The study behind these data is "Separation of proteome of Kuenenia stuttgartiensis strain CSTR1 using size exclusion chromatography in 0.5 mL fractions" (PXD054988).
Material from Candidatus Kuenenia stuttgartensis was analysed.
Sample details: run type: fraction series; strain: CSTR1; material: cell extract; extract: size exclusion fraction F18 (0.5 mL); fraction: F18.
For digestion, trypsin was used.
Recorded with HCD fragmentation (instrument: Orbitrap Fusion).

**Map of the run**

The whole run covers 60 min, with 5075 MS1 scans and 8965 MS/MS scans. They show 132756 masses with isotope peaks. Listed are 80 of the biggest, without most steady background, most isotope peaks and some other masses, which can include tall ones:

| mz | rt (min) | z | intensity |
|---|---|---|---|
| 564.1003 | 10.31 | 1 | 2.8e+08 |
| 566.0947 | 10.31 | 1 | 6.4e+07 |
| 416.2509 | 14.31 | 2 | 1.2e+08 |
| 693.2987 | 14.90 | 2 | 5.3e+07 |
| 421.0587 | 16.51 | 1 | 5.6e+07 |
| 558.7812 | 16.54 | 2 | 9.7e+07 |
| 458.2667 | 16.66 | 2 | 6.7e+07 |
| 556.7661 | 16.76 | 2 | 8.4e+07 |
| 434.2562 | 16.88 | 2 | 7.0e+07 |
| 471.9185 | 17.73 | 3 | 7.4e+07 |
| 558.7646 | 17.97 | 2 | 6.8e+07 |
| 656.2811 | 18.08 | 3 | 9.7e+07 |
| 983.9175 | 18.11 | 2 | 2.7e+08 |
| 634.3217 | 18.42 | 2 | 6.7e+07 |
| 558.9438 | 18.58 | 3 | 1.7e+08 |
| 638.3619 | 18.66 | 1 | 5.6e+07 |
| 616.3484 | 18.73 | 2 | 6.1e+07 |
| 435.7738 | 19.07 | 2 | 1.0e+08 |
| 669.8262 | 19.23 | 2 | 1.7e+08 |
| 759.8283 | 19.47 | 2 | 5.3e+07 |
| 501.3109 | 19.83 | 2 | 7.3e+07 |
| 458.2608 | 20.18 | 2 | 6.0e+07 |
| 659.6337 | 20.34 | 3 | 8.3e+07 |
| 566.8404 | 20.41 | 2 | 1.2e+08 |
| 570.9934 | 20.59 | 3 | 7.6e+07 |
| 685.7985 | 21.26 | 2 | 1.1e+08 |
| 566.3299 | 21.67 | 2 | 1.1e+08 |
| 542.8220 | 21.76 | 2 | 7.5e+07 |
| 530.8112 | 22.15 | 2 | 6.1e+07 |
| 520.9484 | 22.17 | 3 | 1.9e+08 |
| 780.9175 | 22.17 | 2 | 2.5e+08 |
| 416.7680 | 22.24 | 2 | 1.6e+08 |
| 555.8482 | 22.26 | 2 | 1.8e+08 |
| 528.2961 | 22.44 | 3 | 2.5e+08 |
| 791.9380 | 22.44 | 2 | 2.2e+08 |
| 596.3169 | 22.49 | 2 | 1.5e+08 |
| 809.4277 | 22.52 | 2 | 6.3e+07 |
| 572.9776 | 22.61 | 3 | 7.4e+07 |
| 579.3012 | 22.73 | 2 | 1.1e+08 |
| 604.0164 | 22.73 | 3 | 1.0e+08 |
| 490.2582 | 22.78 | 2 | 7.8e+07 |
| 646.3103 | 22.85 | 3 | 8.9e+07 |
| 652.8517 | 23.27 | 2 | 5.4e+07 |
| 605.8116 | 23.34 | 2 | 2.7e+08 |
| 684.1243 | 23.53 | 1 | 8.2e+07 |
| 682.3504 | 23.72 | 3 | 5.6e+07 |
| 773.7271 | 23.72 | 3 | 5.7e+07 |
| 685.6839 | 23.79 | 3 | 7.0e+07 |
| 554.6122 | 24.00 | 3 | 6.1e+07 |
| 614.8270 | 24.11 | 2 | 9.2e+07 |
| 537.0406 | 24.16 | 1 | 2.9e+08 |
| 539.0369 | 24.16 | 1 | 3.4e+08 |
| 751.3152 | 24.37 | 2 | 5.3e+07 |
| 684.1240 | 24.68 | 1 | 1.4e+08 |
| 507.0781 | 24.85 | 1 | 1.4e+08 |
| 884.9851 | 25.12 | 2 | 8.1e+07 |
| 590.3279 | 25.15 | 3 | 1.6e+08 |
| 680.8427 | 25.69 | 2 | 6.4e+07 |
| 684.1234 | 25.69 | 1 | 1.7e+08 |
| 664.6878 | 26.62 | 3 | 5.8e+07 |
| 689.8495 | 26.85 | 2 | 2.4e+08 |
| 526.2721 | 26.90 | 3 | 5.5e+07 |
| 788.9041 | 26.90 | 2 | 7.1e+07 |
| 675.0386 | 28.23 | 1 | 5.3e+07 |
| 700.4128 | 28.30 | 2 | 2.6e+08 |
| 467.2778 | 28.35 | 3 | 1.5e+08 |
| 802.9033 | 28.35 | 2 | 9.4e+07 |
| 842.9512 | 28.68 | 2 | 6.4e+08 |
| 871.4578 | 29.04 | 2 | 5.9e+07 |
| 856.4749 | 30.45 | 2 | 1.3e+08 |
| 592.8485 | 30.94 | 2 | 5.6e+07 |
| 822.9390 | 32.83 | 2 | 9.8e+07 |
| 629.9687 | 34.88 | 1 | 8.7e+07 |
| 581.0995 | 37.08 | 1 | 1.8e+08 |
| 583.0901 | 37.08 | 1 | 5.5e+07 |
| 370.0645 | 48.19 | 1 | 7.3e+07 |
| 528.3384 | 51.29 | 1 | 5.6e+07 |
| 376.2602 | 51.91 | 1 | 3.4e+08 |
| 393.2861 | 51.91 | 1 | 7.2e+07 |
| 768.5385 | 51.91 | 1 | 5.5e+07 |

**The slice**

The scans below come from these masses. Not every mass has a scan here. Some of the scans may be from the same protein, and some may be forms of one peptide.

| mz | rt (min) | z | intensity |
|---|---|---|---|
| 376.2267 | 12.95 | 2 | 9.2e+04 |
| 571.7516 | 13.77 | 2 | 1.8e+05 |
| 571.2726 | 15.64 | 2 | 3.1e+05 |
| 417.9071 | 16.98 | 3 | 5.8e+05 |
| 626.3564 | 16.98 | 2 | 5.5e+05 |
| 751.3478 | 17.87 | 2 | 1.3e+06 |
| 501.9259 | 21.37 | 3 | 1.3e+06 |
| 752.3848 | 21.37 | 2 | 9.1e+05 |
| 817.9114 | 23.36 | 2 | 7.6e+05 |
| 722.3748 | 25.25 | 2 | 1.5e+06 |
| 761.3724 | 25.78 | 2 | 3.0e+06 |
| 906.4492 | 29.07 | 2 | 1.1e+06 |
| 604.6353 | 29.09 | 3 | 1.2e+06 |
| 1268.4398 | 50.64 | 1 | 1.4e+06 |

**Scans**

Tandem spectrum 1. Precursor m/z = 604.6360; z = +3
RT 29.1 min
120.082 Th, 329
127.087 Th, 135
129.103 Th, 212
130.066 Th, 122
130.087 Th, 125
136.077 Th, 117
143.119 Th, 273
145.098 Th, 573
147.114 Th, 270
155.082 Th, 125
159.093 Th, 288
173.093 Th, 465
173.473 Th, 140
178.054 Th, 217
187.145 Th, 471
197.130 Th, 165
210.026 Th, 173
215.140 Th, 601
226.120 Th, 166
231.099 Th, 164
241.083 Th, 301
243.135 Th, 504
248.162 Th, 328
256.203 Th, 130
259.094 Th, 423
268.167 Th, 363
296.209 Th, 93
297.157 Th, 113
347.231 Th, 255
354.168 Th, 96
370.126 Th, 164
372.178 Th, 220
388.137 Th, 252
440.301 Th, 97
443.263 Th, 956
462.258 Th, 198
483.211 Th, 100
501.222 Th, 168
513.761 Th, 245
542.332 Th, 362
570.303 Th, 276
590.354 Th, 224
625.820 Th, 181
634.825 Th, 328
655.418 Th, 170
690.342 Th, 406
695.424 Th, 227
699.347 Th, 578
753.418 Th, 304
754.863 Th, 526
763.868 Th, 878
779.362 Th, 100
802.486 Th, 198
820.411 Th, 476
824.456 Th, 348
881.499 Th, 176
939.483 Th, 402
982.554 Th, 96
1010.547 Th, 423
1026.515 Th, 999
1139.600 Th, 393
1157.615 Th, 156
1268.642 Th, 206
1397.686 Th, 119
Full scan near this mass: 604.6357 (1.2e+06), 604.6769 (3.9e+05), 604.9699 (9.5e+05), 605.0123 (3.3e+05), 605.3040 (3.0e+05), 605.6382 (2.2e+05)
Best hit: ATLEEELSDAYKDVTK [99%]
Source protein: tRNA-splicing ligase RtcB (rtcB, Q1PY19, Kuenenia stuttgartiensis)
Matched peaks: 1026.515 y9, 763.868 y13++, 215.140 internal TL, 699.347 y12++, 145.098 a2, 754.863 y13-H2O++, 243.135 internal LE, 820.411 y14++, 187.145 internal TL-CO, 173.093 b2, 259.094 internal EE, 690.342 y12-H2O++, 939.483 y8, 1139.600 y10, 268.167 b3-H2O, 824.456 y7, 634.825 y11++, 248.162 y2, 753.418 y6, 241.083 internal EE-H2O, 570.303 y10++, 147.114 y1, 347.231 y3, 388.137 internal EEE, 513.761 y9++, 590.354 y5, 372.178 internal LEE, 129.103 y1-H2O, 1268.642 y11, 462.258 y4, 625.820 y11-H2O++, 501.222 internal LEEE, 197.130 internal TL-H2O, 231.099 internal EE-CO, 370.126 internal EEE-H2O, 130.087 y1-NH3, 155.082 b2-H2O, 1397.686 y12, 136.077 imm. Y, 354.168 internal LEE-H2O

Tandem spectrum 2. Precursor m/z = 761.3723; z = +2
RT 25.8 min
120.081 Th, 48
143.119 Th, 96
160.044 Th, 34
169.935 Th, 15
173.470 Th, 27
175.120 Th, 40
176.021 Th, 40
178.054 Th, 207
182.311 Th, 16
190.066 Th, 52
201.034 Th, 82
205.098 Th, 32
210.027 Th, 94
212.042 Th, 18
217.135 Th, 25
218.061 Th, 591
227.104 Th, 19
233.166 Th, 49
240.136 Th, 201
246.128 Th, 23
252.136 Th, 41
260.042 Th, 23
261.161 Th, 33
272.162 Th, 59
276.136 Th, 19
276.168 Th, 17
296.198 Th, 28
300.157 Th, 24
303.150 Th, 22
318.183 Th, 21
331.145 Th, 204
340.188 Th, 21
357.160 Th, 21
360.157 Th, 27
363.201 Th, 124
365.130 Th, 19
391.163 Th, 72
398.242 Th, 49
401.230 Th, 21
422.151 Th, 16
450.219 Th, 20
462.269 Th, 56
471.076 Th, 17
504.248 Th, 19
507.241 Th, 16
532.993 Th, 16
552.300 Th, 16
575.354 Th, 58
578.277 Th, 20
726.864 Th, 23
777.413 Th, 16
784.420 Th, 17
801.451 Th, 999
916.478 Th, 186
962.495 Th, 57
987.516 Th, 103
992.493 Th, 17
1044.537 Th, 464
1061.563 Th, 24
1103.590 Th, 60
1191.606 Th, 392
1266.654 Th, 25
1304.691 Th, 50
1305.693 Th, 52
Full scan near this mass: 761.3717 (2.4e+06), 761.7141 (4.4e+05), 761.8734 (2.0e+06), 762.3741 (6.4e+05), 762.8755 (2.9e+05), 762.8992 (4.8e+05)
Best hit: GC(cam)IFGADPELVSTR [99%]
Source protein: tRNA-splicing ligase RtcB (rtcB, Q1PY19, Kuenenia stuttgartiensis)
Matched peaks: 801.451 y7, 218.061 b2, 1044.537 y10, 1191.606 y11, 331.145 b3, 916.478 y8, 363.201 y3, 987.516 y9, 391.163 internal FGAD, 575.354 y5, 462.269 y4, 1305.693 y12 iso1, 190.066 a2, 1304.691 y12, 233.166 internal IF-CO, 120.081 imm. F, 175.120 y1, 261.161 internal IF, 205.098 internal FG, 303.150 a3, 401.230 y7++, 318.183 internal IFG, 340.188 internal PEL, 227.104 internal PE, 276.136 internal FGA, 276.168 y2, 784.420 y7-NH3

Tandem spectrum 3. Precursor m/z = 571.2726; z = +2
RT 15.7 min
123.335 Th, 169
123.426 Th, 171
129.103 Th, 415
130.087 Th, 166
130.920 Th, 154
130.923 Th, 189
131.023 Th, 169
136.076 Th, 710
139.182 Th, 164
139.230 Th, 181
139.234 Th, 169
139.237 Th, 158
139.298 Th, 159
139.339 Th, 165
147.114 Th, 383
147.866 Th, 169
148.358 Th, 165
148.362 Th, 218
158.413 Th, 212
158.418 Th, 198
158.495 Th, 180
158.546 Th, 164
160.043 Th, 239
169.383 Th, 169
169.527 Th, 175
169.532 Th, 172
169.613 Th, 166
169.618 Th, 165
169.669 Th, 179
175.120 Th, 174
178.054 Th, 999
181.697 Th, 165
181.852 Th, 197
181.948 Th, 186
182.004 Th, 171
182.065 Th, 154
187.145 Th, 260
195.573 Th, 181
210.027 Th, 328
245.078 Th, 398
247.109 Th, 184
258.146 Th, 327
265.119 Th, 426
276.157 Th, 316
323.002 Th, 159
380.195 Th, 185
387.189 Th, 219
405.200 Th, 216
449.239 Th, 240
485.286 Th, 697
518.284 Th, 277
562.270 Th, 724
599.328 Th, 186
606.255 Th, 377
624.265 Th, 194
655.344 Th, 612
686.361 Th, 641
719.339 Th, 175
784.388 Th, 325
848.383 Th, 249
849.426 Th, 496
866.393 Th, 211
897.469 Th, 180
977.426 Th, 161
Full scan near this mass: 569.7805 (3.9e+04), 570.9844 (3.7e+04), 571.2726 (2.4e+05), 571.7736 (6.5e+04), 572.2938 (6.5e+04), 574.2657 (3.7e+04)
Best hit: EDLEHIEEK [99%]
Source protein: tRNA-splicing ligase RtcB (rtcB, Q1PY19, Kuenenia stuttgartiensis)
Matched peaks: 562.270 p-H2O++, 655.344 y5, 129.103 y1-H2O, 245.078 b2, 147.114 y1, 606.255 b5-H2O, 258.146 y2-H2O, 784.388 y6, 276.157 y2, 518.284 y4, 848.383 b7-H2O, 449.239 y7++, 387.189 y3-H2O, 405.200 y3, 866.393 b7, 624.265 b5, 380.195 internal LEH, 897.469 y7, 719.339 b6-H2O, 130.087 y1-NH3, 977.426 b8-H2O

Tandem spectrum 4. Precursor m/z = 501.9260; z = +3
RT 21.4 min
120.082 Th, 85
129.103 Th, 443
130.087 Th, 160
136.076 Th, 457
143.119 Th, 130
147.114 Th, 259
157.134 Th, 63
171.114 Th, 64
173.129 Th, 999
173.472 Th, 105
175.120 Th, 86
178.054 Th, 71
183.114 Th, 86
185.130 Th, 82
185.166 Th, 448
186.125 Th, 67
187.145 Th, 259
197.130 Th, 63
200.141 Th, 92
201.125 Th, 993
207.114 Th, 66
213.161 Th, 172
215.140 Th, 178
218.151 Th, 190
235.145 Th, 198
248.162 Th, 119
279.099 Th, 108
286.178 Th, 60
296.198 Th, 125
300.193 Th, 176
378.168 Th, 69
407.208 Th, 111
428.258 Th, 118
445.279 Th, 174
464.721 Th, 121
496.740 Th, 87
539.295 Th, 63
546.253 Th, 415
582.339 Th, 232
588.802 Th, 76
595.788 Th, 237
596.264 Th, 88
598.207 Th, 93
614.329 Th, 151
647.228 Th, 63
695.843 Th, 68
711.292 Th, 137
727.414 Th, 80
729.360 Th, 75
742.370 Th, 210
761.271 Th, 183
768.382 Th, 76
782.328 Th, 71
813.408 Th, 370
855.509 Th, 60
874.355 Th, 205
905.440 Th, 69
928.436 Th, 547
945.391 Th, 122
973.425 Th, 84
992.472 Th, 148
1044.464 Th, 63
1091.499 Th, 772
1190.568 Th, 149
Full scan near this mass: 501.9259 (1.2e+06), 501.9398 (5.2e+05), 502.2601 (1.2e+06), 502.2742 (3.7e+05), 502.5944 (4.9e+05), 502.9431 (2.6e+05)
Best hit: ISLVYDAC(cam)HNIAK [99%]
Source protein: tRNA-splicing ligase RtcB (rtcB, Q1PY19, Kuenenia stuttgartiensis)
Matched peaks: 173.129 a2, 201.125 b2, 1091.499 y9, 928.436 y8, 136.076 imm. Y, 185.166 internal LV-CO, 129.103 y1-H2O, 546.253 y9++, 813.408 y7, 147.114 y1, 595.788 y10++, 582.339 y5, 742.370 y6, 218.151 y2, 300.193 internal SLV, 445.279 y4, 213.161 internal LV, 130.087 y1-NH3, 1190.568 y10, 296.198 b3-H2O, 464.721 y8++, 407.208 y7++, 279.099 internal YD, 200.141 y2-H2O, 183.114 b2-H2O, 185.130 internal IA, 378.168 internal VYD, 695.843 y12++, 157.134 internal IA-CO

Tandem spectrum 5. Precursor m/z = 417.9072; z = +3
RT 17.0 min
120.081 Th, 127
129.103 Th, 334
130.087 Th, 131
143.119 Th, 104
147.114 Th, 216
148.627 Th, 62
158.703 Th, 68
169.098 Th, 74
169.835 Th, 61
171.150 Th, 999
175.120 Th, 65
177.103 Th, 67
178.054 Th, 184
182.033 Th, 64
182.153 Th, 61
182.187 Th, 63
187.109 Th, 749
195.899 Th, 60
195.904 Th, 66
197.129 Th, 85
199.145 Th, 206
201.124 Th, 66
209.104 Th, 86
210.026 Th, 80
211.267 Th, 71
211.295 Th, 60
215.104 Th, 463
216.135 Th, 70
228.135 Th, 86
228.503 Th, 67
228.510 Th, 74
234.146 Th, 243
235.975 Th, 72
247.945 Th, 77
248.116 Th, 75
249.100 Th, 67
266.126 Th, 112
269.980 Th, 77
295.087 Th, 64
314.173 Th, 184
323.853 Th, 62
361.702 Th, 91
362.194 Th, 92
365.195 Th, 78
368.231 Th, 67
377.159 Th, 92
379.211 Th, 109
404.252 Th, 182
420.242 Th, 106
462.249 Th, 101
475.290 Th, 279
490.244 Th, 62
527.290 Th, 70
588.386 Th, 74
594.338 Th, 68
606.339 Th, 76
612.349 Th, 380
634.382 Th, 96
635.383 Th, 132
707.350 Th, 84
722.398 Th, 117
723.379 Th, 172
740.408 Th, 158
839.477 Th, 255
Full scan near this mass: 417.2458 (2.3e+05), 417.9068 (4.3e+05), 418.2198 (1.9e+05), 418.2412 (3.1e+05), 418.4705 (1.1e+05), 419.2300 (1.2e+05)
Best hit: VVDVVQHAGISK [99%]
Source protein: tRNA-splicing ligase RtcB (rtcB, Q1PY19, Kuenenia stuttgartiensis)
Matched peaks: 171.150 a2, 187.109 internal VD-CO, 215.104 internal VD, 612.349 y6, 129.103 y1-H2O, 475.290 y5, 839.477 y8, 234.146 y2, 147.114 y1, 199.145 b2, 314.173 b3, 404.252 y4, 723.379 y7-NH3, 740.408 y7, 130.087 y1-NH3, 722.398 y7-H2O, 266.126 internal QH, 379.211 internal HAGI, 420.242 y8++, 362.194 y7-NH3++, 361.702 y7-H2O++, 209.104 internal HA, 228.135 internal VQ, 365.195 internal VQH, 527.290 y10++, 216.135 y2-H2O, 594.338 y6-H2O, 201.124 internal IS

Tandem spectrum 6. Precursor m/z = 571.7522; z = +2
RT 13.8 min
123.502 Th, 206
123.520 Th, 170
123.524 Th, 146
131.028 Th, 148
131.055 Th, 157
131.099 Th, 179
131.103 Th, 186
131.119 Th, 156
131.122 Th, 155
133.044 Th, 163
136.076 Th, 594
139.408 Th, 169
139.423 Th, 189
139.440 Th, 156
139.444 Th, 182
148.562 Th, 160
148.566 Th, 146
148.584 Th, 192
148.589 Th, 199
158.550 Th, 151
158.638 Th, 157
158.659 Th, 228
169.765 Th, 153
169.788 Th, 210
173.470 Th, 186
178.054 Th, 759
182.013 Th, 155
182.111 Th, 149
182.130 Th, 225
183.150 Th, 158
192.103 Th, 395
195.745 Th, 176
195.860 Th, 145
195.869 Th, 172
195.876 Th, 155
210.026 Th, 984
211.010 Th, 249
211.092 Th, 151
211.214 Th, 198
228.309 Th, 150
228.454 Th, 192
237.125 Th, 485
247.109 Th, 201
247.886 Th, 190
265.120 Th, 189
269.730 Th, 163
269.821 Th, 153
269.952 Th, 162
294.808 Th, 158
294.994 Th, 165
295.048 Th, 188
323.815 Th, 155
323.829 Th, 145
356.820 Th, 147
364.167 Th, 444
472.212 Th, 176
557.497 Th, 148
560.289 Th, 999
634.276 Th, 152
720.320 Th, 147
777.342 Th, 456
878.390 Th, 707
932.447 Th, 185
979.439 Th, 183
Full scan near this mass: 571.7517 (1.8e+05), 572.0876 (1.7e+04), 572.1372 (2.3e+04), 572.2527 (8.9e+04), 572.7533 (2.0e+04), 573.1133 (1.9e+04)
Best hit: YTTGC(cam)PVC(cam)GK [99%]
Source protein: NTP pyrophosphohydrolase MazG-like domain-containing protein (KsCSTR_41810, Q1PXJ9, Kuenenia stuttgartiensis)
Matched peaks: 560.289 y5, 878.390 y8, 136.076 imm. Y, 237.125 a2, 777.342 y7, 364.167 y3, 247.109 b2-H2O, 265.120 b2, 979.439 y9, 133.044 imm. C(cam), 720.320 y6

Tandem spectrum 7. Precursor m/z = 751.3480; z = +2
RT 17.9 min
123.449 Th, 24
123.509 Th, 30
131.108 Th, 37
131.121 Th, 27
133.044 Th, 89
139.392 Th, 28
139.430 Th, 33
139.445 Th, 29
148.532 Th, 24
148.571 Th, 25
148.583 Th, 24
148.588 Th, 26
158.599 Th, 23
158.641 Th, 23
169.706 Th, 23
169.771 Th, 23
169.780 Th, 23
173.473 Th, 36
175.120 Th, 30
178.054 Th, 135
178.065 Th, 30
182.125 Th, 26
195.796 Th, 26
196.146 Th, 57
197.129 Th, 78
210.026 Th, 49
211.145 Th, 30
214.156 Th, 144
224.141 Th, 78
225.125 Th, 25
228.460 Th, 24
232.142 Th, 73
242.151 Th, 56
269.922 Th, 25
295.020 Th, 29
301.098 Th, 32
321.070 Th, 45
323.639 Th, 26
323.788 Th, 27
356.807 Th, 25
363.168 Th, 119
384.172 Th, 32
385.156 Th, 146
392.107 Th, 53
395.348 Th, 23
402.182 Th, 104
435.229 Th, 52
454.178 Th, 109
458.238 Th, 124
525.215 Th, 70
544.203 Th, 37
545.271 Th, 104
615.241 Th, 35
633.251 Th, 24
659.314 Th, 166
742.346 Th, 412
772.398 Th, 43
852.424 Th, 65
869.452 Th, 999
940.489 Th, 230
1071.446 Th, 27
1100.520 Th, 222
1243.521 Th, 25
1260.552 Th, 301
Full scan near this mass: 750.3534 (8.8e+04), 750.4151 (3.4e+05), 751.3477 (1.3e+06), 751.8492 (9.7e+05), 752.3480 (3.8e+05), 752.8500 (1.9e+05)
Best hit: QLC(cam)C(cam)APINSPEGR [99%]
Source protein: tRNA-splicing ligase RtcB (rtcB, Q1PY19, Kuenenia stuttgartiensis)
Matched peaks: 869.452 y8, 742.346 p-H2O++, 1260.552 y11, 940.489 y9, 1100.520 y10, 659.314 y6, 385.156 b3-NH3, 214.156 a2, 458.238 y4, 545.271 y5, 402.182 b3, 133.044 imm. C(cam), 224.141 b2-H2O, 232.142 y2, 852.424 y8-NH3, 242.151 b2, 392.107 internal C(cam)C(cam)A, 435.229 y8++, 321.070 internal C(cam)C(cam), 772.398 y7, 544.203 b4-H2O, 615.241 b5-H2O, 384.172 b3-H2O, 211.145 internal PI, 175.120 y1, 225.125 b2-NH3, 1243.521 y11-NH3, 633.251 b5

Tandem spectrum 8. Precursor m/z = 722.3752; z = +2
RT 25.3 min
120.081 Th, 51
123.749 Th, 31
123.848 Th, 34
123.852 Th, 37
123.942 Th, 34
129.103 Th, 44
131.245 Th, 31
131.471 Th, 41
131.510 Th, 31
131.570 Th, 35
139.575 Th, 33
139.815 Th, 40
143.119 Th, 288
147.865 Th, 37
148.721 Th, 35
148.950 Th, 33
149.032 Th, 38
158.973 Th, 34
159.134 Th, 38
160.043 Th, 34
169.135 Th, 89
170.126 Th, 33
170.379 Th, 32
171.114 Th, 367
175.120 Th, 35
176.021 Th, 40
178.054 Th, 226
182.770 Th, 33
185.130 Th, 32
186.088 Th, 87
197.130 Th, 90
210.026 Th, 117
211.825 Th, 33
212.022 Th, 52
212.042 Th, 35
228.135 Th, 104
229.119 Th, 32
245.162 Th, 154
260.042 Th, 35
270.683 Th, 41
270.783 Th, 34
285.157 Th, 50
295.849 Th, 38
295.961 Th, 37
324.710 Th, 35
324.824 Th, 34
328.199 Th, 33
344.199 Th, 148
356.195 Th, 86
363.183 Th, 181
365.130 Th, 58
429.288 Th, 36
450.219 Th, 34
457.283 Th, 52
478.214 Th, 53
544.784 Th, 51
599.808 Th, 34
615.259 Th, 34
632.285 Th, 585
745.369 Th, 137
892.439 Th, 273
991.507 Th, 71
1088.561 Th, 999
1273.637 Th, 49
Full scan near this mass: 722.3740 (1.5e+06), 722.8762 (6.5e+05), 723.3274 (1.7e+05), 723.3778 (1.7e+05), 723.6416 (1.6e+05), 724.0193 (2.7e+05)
Best hit: AVGQPVFIPGDMGR [99%]
Source protein: tRNA-splicing ligase RtcB (rtcB, Q1PY19, Kuenenia stuttgartiensis)
Matched peaks: 1088.561 y10, 632.285 y6, 171.114 b2, 143.119 a2, 892.439 y8, 363.183 y3, 344.199 internal PVF, 745.369 y7, 228.135 b3, 197.130 internal PV, 169.135 internal PV-CO, 186.088 internal GQ, 356.195 b4, 991.507 y9, 478.214 y4, 457.283 internal PVFI, 544.784 y10++, 120.081 imm. F, 285.157 internal VGQ, 1273.637 y12, 175.120 y1, 615.259 y6-NH3, 599.808 y11-H2O++, 328.199 a4

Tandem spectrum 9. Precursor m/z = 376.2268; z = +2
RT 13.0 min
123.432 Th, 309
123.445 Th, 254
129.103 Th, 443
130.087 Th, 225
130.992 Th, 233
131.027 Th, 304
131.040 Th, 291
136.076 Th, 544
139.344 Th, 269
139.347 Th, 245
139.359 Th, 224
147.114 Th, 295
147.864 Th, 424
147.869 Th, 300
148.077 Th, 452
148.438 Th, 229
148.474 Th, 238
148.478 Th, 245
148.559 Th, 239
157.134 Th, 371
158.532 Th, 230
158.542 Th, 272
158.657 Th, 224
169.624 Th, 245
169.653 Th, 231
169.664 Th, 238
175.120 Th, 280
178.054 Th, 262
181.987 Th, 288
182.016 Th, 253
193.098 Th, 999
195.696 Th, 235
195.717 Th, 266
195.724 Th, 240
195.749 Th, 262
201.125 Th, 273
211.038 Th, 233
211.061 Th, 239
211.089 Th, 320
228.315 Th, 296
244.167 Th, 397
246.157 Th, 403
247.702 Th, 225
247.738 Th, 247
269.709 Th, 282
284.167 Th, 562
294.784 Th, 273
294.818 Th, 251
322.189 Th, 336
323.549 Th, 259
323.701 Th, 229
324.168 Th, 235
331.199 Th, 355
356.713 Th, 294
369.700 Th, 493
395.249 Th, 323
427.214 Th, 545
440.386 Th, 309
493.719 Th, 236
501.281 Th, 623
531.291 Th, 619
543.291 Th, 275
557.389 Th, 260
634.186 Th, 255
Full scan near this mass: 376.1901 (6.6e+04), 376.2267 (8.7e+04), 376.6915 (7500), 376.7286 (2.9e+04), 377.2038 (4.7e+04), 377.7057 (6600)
Best hit: ALHVSPK [90%]
Source protein: tRNA-splicing ligase RtcB (rtcB, Q1PY19, Kuenenia stuttgartiensis)
Matched peaks: 284.167 y5++, 129.103 y1-H2O, 244.167 y2, 157.134 a2, 331.199 y3, 322.189 b3, 147.114 y1, 130.087 y1-NH3

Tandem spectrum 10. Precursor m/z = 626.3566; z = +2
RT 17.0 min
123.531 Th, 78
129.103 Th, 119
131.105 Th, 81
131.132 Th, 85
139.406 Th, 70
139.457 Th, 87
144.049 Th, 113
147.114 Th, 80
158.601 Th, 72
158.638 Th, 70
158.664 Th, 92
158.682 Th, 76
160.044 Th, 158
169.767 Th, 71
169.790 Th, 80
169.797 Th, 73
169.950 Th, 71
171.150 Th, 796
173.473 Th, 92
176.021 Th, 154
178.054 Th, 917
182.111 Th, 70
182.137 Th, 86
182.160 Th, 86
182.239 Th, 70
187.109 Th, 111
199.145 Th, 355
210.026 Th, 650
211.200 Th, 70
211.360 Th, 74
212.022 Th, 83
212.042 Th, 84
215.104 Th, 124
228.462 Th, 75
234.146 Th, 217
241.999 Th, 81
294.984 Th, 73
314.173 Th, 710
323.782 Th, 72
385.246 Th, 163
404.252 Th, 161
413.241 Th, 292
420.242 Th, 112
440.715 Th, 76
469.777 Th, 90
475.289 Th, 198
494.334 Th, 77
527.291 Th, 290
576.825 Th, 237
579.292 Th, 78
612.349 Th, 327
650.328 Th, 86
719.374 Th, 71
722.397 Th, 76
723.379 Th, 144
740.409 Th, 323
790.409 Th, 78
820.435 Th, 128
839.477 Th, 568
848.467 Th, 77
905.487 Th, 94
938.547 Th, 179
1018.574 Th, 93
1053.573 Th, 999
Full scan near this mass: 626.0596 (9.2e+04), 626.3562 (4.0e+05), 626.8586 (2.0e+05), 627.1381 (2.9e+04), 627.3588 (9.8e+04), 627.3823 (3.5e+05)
The same neutral mass as scan 5, in a different charge state and at about the same time. Recurring here: that scan's y2, y4, y5, y6, y7, y8, y8++ and y10++.
Best hit: VVDVVQHAGISK [99%]
Source protein: tRNA-splicing ligase RtcB (rtcB, Q1PY19, Kuenenia stuttgartiensis)
Matched peaks: 1053.573 y10, 171.150 a2, 314.173 b3, 839.477 y8, 199.145 b2, 612.349 y6, 740.409 y7, 413.241 b4, 527.291 y10++, 576.825 y11++, 234.146 y2, 475.289 y5, 938.547 y9, 385.246 a4, 404.252 y4, 723.379 y7-NH3, 215.104 internal VD, 129.103 y1-H2O, 420.242 y8++, 187.109 internal VD-CO, 905.487 b9, 1018.574 b10, 469.777 y9++, 147.114 y1, 848.467 b8, 722.397 y7-H2O

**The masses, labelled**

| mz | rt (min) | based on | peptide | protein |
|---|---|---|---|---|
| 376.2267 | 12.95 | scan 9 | ALHVSPK | rtcB |
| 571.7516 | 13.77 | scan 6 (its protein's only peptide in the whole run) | YTTGC(cam)PVC(cam)GK | NTP pyrophosphohydrolase MazG-like domain-containing protein (Q1PXJ9) (rests on one peptide) |
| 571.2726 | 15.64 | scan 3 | EDLEHIEEK | rtcB |
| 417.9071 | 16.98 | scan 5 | VVDVVQHAGISK | rtcB |
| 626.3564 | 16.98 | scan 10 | VVDVVQHAGISK | rtcB |
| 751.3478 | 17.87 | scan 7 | QLC(cam)C(cam)APINSPEGR | rtcB |
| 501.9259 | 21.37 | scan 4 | ISLVYDAC(cam)HNIAK | rtcB |
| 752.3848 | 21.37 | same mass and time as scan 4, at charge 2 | ISLVYDAC(cam)HNIAK | rtcB |
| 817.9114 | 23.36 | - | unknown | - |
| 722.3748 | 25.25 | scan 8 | AVGQPVFIPGDMGR | rtcB |
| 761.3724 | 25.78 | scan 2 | GC(cam)IFGADPELVSTR | rtcB |
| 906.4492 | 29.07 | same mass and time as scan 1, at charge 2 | ATLEEELSDAYKDVTK | rtcB |
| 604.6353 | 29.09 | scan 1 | ATLEEELSDAYKDVTK | rtcB |
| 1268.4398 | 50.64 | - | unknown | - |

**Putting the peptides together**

- Scans 1, 2, 3, 4, 5, 7, 8, 9 and 10: 8 peptides of tRNA-splicing ligase RtcB (rtcB, Q1PY19, Kuenenia stuttgartiensis). These scans cover residues 167-189, 270-282, 313-319, 323-335, 372-385 and 443-470 of its 483 residues.